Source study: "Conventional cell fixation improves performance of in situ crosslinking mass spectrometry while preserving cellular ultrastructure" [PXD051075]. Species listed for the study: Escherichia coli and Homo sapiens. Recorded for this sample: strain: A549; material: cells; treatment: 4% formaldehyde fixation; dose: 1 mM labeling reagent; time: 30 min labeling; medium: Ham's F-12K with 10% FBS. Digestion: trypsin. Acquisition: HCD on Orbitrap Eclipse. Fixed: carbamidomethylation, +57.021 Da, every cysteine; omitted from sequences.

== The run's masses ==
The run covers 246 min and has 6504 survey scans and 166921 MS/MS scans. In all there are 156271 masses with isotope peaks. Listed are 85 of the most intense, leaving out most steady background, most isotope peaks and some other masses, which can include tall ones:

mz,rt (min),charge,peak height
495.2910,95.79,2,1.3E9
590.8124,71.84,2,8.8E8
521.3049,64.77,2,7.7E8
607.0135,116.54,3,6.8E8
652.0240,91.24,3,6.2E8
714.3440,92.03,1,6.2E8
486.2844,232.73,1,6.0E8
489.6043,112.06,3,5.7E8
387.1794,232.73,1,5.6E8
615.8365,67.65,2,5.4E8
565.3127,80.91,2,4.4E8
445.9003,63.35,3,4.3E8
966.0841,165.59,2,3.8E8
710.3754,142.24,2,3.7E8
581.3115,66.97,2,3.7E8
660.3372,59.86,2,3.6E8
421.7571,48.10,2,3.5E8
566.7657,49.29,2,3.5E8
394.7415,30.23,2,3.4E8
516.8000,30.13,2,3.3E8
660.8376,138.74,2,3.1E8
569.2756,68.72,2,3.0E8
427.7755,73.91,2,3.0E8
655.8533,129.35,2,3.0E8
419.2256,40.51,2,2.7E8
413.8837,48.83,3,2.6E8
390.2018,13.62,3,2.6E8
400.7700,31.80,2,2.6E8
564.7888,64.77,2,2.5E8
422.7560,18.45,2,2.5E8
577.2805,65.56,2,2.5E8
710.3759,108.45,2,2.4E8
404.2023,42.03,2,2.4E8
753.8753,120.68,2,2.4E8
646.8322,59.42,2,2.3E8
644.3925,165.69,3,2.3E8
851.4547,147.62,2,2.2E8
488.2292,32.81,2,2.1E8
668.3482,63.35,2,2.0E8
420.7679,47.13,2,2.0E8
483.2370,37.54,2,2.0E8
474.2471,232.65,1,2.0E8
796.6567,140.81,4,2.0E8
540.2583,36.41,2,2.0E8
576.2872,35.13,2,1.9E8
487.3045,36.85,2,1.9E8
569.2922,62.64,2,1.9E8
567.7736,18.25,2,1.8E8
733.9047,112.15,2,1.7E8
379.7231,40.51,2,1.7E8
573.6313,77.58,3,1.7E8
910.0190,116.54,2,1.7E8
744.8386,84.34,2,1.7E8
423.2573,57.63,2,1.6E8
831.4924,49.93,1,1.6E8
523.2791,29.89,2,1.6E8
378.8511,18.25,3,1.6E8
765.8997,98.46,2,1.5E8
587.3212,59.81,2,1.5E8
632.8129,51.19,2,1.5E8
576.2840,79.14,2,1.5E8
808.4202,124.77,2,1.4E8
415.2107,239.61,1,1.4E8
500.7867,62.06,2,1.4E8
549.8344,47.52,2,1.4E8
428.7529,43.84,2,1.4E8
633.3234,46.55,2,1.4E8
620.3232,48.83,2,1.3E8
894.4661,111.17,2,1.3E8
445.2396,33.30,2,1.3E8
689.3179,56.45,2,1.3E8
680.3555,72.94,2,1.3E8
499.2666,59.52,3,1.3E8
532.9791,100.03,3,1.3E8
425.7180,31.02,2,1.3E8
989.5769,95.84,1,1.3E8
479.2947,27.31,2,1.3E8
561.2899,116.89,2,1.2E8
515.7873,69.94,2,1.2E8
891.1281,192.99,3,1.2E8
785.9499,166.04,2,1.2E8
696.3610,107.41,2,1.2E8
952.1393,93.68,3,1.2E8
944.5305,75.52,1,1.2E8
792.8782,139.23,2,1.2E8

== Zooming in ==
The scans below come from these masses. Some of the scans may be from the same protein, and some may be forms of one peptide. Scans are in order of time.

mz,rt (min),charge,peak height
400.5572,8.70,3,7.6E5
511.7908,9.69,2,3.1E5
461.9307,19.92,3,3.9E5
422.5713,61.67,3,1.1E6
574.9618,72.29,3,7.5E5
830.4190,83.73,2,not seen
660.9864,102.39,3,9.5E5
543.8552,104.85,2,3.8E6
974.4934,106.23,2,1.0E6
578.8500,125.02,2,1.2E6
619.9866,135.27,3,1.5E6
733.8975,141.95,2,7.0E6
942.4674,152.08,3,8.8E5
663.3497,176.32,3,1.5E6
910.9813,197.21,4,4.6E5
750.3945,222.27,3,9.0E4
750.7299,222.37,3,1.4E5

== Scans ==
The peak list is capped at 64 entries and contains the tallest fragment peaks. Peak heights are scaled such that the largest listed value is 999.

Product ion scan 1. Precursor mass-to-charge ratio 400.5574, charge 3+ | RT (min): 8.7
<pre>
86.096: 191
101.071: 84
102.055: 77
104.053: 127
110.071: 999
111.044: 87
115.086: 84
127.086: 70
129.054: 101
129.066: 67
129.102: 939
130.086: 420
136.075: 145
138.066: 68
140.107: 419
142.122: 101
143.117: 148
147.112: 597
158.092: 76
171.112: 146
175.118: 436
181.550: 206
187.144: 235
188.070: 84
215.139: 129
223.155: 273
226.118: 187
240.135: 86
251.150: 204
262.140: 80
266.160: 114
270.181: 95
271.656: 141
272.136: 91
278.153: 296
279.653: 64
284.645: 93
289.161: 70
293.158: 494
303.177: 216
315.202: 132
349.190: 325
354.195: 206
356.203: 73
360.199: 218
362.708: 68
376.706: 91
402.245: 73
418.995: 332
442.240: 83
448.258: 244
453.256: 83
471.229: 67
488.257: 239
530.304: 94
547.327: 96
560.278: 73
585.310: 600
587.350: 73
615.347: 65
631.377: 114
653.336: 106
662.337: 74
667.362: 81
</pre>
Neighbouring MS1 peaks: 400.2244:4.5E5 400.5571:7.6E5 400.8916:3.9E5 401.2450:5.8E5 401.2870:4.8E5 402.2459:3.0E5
Likeliest peptide: HKTTGQVVAMK
P(correct): 99%
Ion assignments: 147.112 y1, 278.153 y2, 349.190 y3, 448.258 y4, 547.327 y5, 266.160 b2, 653.336 b6, 376.706 b7++, 129.102 y1-H2O, 130.086 y1-NH3, 530.304 y5-NH3, 226.118 b4-NH3++, 270.181 internal-VVA, 101.071 imm Q, 104.053 imm M, 110.071 imm H

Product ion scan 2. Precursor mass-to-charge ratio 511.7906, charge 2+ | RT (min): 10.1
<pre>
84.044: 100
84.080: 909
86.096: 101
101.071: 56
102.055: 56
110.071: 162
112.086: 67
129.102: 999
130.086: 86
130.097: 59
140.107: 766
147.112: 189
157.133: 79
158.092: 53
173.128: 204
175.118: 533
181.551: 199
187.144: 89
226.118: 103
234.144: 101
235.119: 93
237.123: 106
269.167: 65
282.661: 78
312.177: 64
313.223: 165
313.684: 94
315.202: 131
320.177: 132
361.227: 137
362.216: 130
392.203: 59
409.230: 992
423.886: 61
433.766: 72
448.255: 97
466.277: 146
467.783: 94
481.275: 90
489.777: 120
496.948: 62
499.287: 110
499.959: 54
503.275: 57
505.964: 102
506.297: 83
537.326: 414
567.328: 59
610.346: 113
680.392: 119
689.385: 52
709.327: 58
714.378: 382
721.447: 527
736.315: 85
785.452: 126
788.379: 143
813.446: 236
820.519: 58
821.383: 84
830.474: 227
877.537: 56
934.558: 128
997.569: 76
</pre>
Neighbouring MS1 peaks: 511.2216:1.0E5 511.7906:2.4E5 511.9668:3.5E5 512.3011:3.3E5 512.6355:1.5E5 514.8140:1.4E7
Likeliest peptide: K(+56.03)DRTPPPR
P(correct): 35%
Ion assignments: 175.118 y1, 466.277 y4, 567.328 y5, 362.216 y6++, 158.092 y1-NH3, 157.133 a1, 503.275 precursor-NH3++, 112.086 imm R-NH3

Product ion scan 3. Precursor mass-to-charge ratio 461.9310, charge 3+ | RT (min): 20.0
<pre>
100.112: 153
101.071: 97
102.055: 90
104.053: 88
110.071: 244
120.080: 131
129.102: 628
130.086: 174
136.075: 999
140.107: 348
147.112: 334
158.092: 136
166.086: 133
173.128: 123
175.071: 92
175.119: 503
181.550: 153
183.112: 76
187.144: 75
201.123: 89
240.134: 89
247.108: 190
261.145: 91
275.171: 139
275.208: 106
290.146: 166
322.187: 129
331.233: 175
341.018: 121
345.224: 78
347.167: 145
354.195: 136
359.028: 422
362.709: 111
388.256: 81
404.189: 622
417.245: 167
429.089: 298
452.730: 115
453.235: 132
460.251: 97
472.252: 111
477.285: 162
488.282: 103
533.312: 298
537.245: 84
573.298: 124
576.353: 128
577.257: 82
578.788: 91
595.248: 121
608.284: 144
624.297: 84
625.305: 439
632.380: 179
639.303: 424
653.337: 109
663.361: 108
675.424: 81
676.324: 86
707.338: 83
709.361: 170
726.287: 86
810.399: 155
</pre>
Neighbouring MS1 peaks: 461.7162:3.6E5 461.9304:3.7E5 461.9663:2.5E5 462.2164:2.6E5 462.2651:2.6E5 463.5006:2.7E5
Likeliest peptide: HK(+56.03)TTGQVVAMKK
P(correct): 40%
Ion assignments: 147.112 y1, 275.208 y2, 477.285 y4, 576.353 y5, 675.424 y6, 322.187 b2, 709.361 b6, 129.102 y1-H2O, 130.086 y1-NH3, 101.071 imm Q, 104.053 imm M, 110.071 imm H

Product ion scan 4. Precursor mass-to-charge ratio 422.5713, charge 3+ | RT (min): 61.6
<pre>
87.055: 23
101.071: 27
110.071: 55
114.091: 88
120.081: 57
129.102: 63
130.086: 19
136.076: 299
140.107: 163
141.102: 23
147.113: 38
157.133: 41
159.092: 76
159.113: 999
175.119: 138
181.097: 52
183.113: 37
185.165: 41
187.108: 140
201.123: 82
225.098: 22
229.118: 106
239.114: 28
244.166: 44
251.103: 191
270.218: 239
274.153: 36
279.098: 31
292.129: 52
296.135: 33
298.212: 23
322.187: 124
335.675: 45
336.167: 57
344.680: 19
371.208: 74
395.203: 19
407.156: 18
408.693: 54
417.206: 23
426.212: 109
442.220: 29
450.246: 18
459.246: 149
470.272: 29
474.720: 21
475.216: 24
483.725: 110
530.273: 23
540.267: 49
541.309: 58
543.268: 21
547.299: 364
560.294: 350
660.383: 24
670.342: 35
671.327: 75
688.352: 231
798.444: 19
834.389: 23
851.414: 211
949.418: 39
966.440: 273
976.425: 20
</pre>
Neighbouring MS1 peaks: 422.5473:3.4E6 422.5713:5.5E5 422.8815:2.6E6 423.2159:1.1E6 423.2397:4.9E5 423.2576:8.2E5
Likeliest peptide: WK(+56.03)PGSLASHVK
P(correct): 35%
Ion assignments: 147.113 y1, 470.272 y4, 541.309 y5, 798.444 y8, 371.208 b2, 129.102 y1-H2O, 130.086 y1-NH3, 450.246 b3-H2O, 110.071 imm H, 159.092 imm W

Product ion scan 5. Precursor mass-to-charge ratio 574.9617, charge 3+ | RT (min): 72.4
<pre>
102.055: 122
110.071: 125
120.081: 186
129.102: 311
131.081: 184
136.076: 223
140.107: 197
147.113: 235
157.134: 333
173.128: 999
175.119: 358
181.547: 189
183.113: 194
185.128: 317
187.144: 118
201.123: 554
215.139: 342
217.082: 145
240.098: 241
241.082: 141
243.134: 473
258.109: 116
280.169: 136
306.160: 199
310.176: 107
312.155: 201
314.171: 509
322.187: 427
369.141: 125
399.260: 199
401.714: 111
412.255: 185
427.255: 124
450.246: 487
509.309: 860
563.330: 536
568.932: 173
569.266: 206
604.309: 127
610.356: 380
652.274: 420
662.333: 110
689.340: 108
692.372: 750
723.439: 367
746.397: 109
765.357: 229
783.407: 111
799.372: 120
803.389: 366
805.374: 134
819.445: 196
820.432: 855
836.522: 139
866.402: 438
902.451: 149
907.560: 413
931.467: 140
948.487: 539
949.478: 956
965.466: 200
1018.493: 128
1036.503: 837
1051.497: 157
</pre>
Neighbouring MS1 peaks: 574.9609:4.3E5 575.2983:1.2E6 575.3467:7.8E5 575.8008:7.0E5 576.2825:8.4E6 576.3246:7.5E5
Likeliest peptide: SALQHEK(+56.03)EGYTIYK
P(correct): 35%
Ion assignments: 147.113 y1, 310.176 y2, 662.333 y10++, 1036.503 b9, 129.102 y1-H2O, 1018.493 b9-H2O, 131.081 a2, 102.055 imm E, 110.071 imm H, 136.076 imm Y

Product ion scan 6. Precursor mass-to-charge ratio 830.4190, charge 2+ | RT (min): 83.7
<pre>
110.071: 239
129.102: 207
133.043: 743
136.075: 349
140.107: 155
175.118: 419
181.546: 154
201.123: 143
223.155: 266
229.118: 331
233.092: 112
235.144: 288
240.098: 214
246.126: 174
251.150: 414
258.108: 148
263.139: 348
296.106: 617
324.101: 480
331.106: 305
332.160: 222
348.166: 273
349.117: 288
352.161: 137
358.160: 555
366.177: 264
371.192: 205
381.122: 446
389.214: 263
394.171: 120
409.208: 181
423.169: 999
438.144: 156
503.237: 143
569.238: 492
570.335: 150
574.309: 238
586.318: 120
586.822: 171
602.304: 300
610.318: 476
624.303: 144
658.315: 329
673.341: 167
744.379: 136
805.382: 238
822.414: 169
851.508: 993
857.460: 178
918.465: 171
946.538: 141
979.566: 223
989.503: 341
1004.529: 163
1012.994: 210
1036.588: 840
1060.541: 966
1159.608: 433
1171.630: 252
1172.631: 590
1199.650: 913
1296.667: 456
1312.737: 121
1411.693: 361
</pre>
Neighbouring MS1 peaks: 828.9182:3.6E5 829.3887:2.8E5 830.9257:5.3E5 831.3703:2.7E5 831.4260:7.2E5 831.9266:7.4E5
Likeliest peptide: IDEMPEAAVKSTANK(+56.03)
P(correct): 25%
Close rivals: IDEMPEAAVK(+56.03)STANK [5%]
Ion assignments (top candidate): 1171.630 y11, 586.318 y11++, 229.118 b2, 358.160 b3, 371.192 y3-NH3, 857.460 y8-NH3, 201.123 a2, 586.822 y11++ iso1

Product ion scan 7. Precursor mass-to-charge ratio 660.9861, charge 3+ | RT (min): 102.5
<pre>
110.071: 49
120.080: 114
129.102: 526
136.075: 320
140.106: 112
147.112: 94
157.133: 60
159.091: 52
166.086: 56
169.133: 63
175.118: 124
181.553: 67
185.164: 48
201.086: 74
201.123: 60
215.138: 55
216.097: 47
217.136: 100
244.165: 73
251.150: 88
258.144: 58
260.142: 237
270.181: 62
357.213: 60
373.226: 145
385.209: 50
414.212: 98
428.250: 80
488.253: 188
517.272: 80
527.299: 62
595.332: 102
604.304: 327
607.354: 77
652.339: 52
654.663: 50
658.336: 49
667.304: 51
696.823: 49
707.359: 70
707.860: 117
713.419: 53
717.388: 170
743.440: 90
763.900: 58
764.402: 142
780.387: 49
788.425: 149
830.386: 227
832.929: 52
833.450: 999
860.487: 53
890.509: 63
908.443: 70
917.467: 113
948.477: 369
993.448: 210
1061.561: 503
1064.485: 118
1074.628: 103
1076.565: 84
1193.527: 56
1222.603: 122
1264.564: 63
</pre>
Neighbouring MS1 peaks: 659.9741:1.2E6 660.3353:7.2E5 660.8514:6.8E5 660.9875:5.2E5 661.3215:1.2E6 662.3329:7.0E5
Likeliest peptide: LHYIMGDYAEALSNQQK
P(correct): 99%
Ion assignments: 147.112 y1, 517.272 y4, 604.304 y5, 717.388 y6, 788.425 y7, 917.467 y8, 251.150 b2, 414.212 b3, 527.299 b4, 658.336 b5, 830.386 b7, 993.448 b8, 1064.485 b9, 1193.527 b10, 1264.564 b11, 129.102 y1-H2O, 258.144 y2-NH3, 385.209 internal-AEAL, 110.071 imm H, 136.075 imm Y

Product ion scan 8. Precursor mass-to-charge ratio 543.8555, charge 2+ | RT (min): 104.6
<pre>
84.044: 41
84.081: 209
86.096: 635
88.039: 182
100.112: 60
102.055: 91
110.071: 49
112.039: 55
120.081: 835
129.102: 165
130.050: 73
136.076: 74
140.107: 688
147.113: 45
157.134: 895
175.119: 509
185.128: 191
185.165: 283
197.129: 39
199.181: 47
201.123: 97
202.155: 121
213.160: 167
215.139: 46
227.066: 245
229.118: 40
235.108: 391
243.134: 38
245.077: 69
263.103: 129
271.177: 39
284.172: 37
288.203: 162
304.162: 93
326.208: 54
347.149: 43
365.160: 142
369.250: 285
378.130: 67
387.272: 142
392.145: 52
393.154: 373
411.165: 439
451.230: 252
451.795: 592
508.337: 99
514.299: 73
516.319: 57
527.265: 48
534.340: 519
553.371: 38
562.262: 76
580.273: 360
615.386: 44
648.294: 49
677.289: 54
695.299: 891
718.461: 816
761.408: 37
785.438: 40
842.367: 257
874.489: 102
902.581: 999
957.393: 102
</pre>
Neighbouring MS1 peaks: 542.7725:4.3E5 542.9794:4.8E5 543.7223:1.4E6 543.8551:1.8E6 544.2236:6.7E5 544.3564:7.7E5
Likeliest peptide: AIK(+56.03)K(+56.03)FVIR
P(correct): 90%
Ion assignments: 175.119 y1, 288.203 y2, 387.272 y3, 534.340 y4, 718.461 y5, 902.581 y6, 451.795 y6++, 508.337 y7++, 185.128 b2, 369.250 b3, 553.371 b4, 271.177 y2-NH3, 157.134 a2, 185.165 internal-VI-CO, 213.160 internal-VI, 516.319 internal-K(+56.03)K(+56.03)F, 615.386 internal-K(+56.03)K(+56.03)FV, 86.096 imm L/I, 120.081 imm F

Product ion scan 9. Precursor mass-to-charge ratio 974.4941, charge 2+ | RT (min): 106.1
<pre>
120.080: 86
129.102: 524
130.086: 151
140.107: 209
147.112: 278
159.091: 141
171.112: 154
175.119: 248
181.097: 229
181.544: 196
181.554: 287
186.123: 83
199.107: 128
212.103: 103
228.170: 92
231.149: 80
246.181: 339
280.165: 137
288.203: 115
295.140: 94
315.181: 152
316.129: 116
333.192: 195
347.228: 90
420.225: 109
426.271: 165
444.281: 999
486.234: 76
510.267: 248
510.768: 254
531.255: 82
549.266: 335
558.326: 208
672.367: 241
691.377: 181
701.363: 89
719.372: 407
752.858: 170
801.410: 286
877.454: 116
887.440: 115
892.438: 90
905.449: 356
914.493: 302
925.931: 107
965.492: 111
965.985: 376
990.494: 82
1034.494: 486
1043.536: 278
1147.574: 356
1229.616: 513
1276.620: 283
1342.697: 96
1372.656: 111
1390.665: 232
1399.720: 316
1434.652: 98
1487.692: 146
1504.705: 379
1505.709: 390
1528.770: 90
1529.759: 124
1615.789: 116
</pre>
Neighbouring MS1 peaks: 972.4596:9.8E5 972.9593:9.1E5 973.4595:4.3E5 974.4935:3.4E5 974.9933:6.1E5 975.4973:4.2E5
Likeliest peptide: KGFSEGLWEIENNPTVK
P(correct): 99%
Ion assignments: 147.112 y1, 246.181 y2, 347.228 y3, 444.281 y4, 558.326 y5, 672.367 y6, 801.410 y7, 914.493 y8, 1043.536 y9, 1229.616 y10, 1342.697 y11, 1399.720 y12, 1528.770 y13, 1615.789 y14, 186.123 b2, 333.192 b3, 420.225 b4, 549.266 b5, 719.372 b7, 905.449 b8, 1034.494 b9, 1147.574 b10, 1276.620 b11, 1390.665 b12, 1504.705 b13, 752.858 b13++, 129.102 y1-H2O, 130.086 y1-NH3, 228.170 y2-H2O, 426.271 y4-H2O, 315.181 b3-H2O, 531.255 b5-H2O, 701.363 b7-H2O, 887.440 b8-H2O, 1372.656 b12-H2O, 1487.692 b13-NH3, 892.438 b16-H2O++, 691.377 a7, 877.454 a8, 965.492 precursor-H2O++, 965.985 precursor-NH3++, 171.112 internal-GL, 181.097 internal-PT-H2O, 199.107 internal-PT, 212.103 internal-NP, 316.129 internal-WE, 486.234 internal-EGLW, 120.080 imm F, 159.091 imm W, 1505.709 b13 iso1

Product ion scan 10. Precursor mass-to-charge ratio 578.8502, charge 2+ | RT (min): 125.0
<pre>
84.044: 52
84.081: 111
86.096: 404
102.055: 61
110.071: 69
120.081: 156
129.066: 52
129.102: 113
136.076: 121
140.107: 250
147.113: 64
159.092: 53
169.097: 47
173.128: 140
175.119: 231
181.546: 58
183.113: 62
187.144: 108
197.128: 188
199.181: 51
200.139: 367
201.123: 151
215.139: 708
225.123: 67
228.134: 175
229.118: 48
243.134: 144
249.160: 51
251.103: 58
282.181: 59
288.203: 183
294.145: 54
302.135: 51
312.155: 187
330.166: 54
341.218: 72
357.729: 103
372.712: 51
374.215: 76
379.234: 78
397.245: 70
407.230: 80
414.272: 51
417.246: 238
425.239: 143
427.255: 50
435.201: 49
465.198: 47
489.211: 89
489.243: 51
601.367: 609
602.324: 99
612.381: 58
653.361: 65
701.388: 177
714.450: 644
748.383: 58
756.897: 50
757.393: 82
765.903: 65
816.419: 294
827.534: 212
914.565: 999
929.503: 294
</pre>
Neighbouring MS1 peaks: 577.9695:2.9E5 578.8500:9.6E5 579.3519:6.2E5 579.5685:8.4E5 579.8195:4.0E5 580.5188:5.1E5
Likeliest peptide: EISLLK(+56.03)ELR
P(correct): 90%
Ion assignments: 175.119 y1, 288.203 y2, 417.246 y3, 601.367 y4, 714.450 y5, 357.729 y5++, 827.534 y6, 414.272 y6++, 914.565 y7, 243.134 b2, 330.166 b3, 225.123 b2-H2O, 312.155 b3-H2O, 425.239 b4-H2O, 102.055 a1, 215.139 a2, 173.128 internal-IS-CO, 183.113 internal-IS-H2O, 201.123 internal-IS, 427.255 internal-LK(+56.03)E, 84.044 imm E-H2O, 86.096 imm L/I

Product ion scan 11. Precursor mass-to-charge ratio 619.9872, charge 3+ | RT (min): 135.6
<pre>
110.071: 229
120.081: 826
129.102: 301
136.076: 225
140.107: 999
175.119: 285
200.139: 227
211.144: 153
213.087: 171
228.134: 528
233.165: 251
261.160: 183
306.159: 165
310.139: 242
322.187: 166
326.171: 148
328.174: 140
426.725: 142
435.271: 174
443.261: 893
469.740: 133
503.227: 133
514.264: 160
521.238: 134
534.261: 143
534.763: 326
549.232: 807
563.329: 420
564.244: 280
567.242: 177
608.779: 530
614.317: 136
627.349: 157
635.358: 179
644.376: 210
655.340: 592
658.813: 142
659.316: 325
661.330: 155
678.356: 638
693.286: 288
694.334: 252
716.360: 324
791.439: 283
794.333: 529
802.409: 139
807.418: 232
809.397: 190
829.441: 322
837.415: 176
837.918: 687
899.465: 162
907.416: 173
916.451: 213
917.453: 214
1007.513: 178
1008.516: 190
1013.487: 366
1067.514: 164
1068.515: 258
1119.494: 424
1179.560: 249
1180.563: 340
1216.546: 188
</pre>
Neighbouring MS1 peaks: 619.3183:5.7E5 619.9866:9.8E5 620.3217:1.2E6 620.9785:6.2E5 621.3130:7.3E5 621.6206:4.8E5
Likeliest peptide: K(+56.03)PLFHGDSEIDQLFR
P(correct): 70%
Close rivals: (+56.03)-KPLFHGDSEIDQLFR [20%]
Ion assignments (top candidate): 175.119 y1, 322.187 y2, 435.271 y3, 563.329 y4, 678.356 y5, 791.439 y6, 1007.513 y8, 1179.560 y10, 658.813 y11++, 837.415 y14++, 469.740 b8++, 1067.514 b9, 534.261 b9++, 661.330 y5-NH3, 614.317 precursor-NH3+++, 110.071 imm H, 120.081 imm F, 1008.516 y8 iso1, 1180.563 y10 iso1

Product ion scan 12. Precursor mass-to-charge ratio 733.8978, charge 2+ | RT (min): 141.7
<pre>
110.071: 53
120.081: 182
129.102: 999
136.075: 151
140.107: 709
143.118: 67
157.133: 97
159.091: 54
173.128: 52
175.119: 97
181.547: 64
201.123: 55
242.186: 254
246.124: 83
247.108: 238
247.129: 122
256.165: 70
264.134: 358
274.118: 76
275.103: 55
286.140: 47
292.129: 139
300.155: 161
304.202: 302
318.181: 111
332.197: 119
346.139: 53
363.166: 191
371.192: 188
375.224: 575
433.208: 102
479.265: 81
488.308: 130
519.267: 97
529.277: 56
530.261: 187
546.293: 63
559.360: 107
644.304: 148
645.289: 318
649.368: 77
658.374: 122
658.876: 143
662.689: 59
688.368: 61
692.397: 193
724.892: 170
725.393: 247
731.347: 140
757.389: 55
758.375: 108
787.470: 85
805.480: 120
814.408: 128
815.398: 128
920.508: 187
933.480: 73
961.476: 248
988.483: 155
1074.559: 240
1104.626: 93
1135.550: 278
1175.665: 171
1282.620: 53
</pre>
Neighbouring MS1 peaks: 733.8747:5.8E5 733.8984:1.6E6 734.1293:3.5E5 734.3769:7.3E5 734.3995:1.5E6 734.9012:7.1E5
Likeliest peptide: QYAK(+56.03)DIGFIKLD
P(correct): 90%
Ion assignments: 247.129 y2, 375.224 y3, 488.308 y4, 692.397 y6, 805.480 y7, 920.508 y8, 1104.626 y9, 1175.665 y10, 292.129 b2, 363.166 b3, 787.470 y7-H2O, 274.118 b2-H2O, 275.103 b2-NH3, 346.139 b3-NH3, 529.277 b4-H2O, 530.261 b4-NH3, 644.304 b5-H2O, 645.289 b5-NH3, 757.389 b6-H2O, 758.375 b6-NH3, 814.408 b7-H2O, 815.398 b7-NH3, 961.476 b8-H2O, 1074.559 b9-H2O, 658.374 b11-H2O++, 264.134 a2, 724.892 precursor-H2O++, 242.186 internal-IK, 256.165 internal-AK(+56.03), 286.140 internal-DIG, 300.155 internal-K(+56.03)D, 318.181 internal-IGF, 371.192 internal-AK(+56.03)D, 433.208 internal-DIGF, 120.081 imm F, 136.075 imm Y, 658.876 b11-H2O++ iso1, 725.393 precursor-H2O++ iso1

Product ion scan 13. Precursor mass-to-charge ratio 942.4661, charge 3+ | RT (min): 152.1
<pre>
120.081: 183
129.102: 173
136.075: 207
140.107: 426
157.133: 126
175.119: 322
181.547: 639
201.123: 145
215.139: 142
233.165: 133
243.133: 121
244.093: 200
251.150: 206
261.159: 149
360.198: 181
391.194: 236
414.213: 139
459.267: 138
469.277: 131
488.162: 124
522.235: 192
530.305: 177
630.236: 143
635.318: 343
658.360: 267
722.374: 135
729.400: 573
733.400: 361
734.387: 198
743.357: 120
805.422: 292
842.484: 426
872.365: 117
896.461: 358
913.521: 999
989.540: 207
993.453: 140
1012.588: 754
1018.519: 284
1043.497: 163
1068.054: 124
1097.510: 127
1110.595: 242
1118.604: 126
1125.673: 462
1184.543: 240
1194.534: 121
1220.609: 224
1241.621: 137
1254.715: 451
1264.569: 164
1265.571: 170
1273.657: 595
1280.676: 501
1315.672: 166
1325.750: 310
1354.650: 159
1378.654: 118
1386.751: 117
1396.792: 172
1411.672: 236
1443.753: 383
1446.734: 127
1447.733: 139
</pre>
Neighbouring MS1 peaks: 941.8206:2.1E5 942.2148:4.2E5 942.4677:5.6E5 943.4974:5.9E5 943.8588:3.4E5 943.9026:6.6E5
Likeliest peptide: LHYIMGDYAEALSNQQK(+56.03)AVLMSER as its M+2 isotope
P(correct): 90%
Ion assignments: 175.119 y1, 391.194 y3, 522.235 y4, 635.318 y5, 734.387 y6, 805.422 y7, 989.540 y8, 1446.734 y12, 251.150 b2, 414.213 b3, 993.453 b8, 1264.569 b11, 136.075 imm Y, 1265.571 b11 iso1, 1447.733 y12 iso1

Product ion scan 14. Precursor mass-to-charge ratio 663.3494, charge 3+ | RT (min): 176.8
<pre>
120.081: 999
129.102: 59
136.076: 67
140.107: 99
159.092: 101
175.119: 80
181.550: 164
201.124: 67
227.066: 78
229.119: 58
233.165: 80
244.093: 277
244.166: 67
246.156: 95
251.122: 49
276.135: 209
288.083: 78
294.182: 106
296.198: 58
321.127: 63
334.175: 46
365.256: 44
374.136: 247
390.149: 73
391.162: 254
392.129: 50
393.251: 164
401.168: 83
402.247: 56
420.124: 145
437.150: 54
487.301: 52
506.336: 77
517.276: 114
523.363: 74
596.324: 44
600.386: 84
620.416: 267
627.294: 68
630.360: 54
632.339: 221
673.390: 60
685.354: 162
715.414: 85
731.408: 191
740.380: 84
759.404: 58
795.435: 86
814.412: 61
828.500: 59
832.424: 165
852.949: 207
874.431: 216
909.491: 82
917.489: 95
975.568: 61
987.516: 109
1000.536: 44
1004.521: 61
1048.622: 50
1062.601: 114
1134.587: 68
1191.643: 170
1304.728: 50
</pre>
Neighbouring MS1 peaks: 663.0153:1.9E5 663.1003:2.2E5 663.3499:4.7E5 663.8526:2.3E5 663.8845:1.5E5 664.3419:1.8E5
Likeliest peptide: K(+56.03)NAPCILFIDEIDAVGR as its M+1 isotope
P(correct): 70%
Ion assignments: 175.119 y1, 402.247 y4, 517.276 y5, 630.360 y6, 759.404 y7, 874.431 y8, 987.516 y9, 1134.587 y10, 627.294 b5, 740.380 b6, 1000.536 b8, 120.081 imm F

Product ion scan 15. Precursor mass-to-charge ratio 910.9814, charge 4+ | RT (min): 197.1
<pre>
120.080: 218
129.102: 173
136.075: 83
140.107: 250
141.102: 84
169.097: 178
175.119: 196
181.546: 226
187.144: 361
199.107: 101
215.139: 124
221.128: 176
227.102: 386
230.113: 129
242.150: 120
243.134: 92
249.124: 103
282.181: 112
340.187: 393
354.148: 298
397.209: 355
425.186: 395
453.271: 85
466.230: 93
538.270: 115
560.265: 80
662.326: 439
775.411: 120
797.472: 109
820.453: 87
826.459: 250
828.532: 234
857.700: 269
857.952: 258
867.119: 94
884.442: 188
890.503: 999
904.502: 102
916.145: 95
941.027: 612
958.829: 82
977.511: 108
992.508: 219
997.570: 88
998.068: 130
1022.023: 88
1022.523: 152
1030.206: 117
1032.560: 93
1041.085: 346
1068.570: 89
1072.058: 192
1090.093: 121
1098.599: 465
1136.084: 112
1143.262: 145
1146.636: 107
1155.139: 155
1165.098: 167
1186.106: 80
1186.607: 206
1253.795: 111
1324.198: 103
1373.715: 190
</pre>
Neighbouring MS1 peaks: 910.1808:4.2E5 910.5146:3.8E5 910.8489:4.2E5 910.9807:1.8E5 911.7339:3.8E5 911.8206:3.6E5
Likeliest peptide: TLPELITQFNLTQVTCHSALLDLEKLPEFNR
P(correct): 60%
Ion assignments: 175.119 y1, 662.326 y5, 775.411 y6, 1032.560 y8, 1022.023 y17++, 1186.106 y20++, 215.139 b2, 187.144 a2, 120.080 imm F, 1022.523 y17++ iso1, 1186.607 y20++ iso1

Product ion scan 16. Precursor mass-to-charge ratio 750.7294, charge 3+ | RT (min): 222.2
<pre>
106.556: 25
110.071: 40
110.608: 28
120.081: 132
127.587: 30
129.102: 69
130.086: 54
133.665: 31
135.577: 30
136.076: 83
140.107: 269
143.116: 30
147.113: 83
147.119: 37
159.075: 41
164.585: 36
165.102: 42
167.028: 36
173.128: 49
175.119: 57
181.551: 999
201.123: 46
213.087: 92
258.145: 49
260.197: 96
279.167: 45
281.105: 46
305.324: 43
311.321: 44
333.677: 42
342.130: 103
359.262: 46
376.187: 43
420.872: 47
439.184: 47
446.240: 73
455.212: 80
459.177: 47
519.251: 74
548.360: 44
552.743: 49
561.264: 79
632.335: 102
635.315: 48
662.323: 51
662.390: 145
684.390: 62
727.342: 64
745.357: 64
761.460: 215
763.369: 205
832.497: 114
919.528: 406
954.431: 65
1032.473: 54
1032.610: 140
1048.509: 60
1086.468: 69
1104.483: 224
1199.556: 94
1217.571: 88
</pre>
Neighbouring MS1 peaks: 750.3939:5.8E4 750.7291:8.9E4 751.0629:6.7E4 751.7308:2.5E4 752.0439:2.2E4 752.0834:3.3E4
Likeliest peptide: GGFK(+56.03)DTTPDELLSAVMTAVLK as its M+1 isotope
P(correct): 90%
Ion assignments: 147.113 y1, 260.197 y2, 359.262 y3, 662.390 y6, 761.460 y7, 832.497 y8, 919.528 y9, 1032.610 y10, 446.240 b4, 561.264 b5, 763.369 b7, 1104.483 b10, 552.743 b10++, 1217.571 b11, 129.102 y1-H2O, 130.086 y1-NH3, 745.357 b7-H2O, 1086.468 b10-H2O, 1199.556 b11-H2O, 159.075 internal-SA, 173.128 internal-LS-CO, 201.123 internal-LS, 213.087 internal-PD, 258.145 internal-SAV, 342.130 internal-PDE, 455.212 internal-PDEL, 120.081 imm F

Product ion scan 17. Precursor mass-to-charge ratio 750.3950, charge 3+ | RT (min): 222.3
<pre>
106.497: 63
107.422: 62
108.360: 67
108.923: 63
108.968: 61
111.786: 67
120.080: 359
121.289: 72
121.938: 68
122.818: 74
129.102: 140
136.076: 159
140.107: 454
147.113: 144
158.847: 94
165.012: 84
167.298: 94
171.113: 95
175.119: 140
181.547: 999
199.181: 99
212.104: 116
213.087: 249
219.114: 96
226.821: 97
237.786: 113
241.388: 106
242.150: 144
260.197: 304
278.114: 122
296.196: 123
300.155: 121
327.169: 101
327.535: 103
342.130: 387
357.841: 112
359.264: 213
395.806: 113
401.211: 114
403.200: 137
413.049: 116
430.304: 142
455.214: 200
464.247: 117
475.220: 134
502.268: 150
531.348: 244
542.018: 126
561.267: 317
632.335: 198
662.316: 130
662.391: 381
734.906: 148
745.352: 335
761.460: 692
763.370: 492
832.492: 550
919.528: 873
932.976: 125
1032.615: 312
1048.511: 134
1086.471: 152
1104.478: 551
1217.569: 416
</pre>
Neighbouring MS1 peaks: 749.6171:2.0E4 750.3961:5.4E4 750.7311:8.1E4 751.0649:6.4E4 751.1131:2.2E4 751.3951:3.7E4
Likeliest peptide: GGFK(+56.03)DTTPDELLSAVMTAVLK
P(correct): 35%
Ion assignments: 147.113 y1, 260.197 y2, 359.264 y3, 430.304 y4, 531.348 y5, 662.391 y6, 761.460 y7, 832.492 y8, 919.528 y9, 1032.615 y10, 561.267 b5, 662.316 b6, 763.370 b7, 1104.478 b10, 1217.569 b11, 129.102 y1-H2O, 734.906 y14-H2O++, 745.352 b7-H2O, 1086.471 b10-H2O, 171.113 internal-AV, 213.087 internal-PD, 300.155 internal-K(+56.03)D, 342.130 internal-PDE, 403.200 internal-AVMT, 455.214 internal-PDEL, 120.080 imm F

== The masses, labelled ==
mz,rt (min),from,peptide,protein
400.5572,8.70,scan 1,HKTTGQVVAMK,CDK1
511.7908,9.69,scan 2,K(+56.03)DRTPPPR (only a guess),"RPS26 (or a close relative), if the peptide is right"
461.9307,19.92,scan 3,HK(+56.03)TTGQVVAMKK (only a guess),"CDK1, if the peptide is right"
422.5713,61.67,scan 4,WK(+56.03)PGSLASHVK (only a guess),"CDK1, if the peptide is right"
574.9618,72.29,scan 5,SALQHEK(+56.03)EGYTIYK (only a guess),"CLUH, if the peptide is right"
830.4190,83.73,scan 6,IDEMPEAAVKSTANK(+56.03) (only a guess),"HDGF, if the peptide is right"
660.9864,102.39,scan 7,LHYIMGDYAEALSNQQK,CLUH
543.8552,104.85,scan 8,AIK(+56.03)K(+56.03)FVIR,RPS26 (or a close relative)
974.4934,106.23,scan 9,KGFSEGLWEIENNPTVK,HDGF
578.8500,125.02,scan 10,EISLLK(+56.03)ELR,CDK1
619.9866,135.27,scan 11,K(+56.03)PLFHGDSEIDQLFR (site uncertain),CDK1
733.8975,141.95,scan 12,QYAK(+56.03)DIGFIKLD,RPS29
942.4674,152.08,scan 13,LHYIMGDYAEALSNQQK(+56.03)AVLMSER as its M+2 isotope,CLUH
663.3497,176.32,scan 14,K(+56.03)NAPCILFIDEIDAVGR as its M+1 isotope (uncertain),"AFG3L2, if the peptide is right"
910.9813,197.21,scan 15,TLPELITQFNLTQVTCHSALLDLEKLPEFNR (uncertain),"EARS2, if the peptide is right"
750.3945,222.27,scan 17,GGFK(+56.03)DTTPDELLSAVMTAVLK (only a guess),"ACAA1, if the peptide is right"
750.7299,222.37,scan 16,GGFK(+56.03)DTTPDELLSAVMTAVLK as its M+1 isotope,ACAA1

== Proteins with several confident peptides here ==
- Scans 1, 10 and 11: 3 peptides of Cyclin-dependent kinase 1 (CDK1, P06493). These scans cover residues 23-33, 51-59 and 201-215 of its 297 residues. Scans 3 and 4 may belong here too.
- Scans 7 and 13: 2 peptides of Clustered mitochondria protein homolog (CLUH, O75153). These scans cover residues 1029-1052 of its 1309 residues. Scan 5 may belong here too.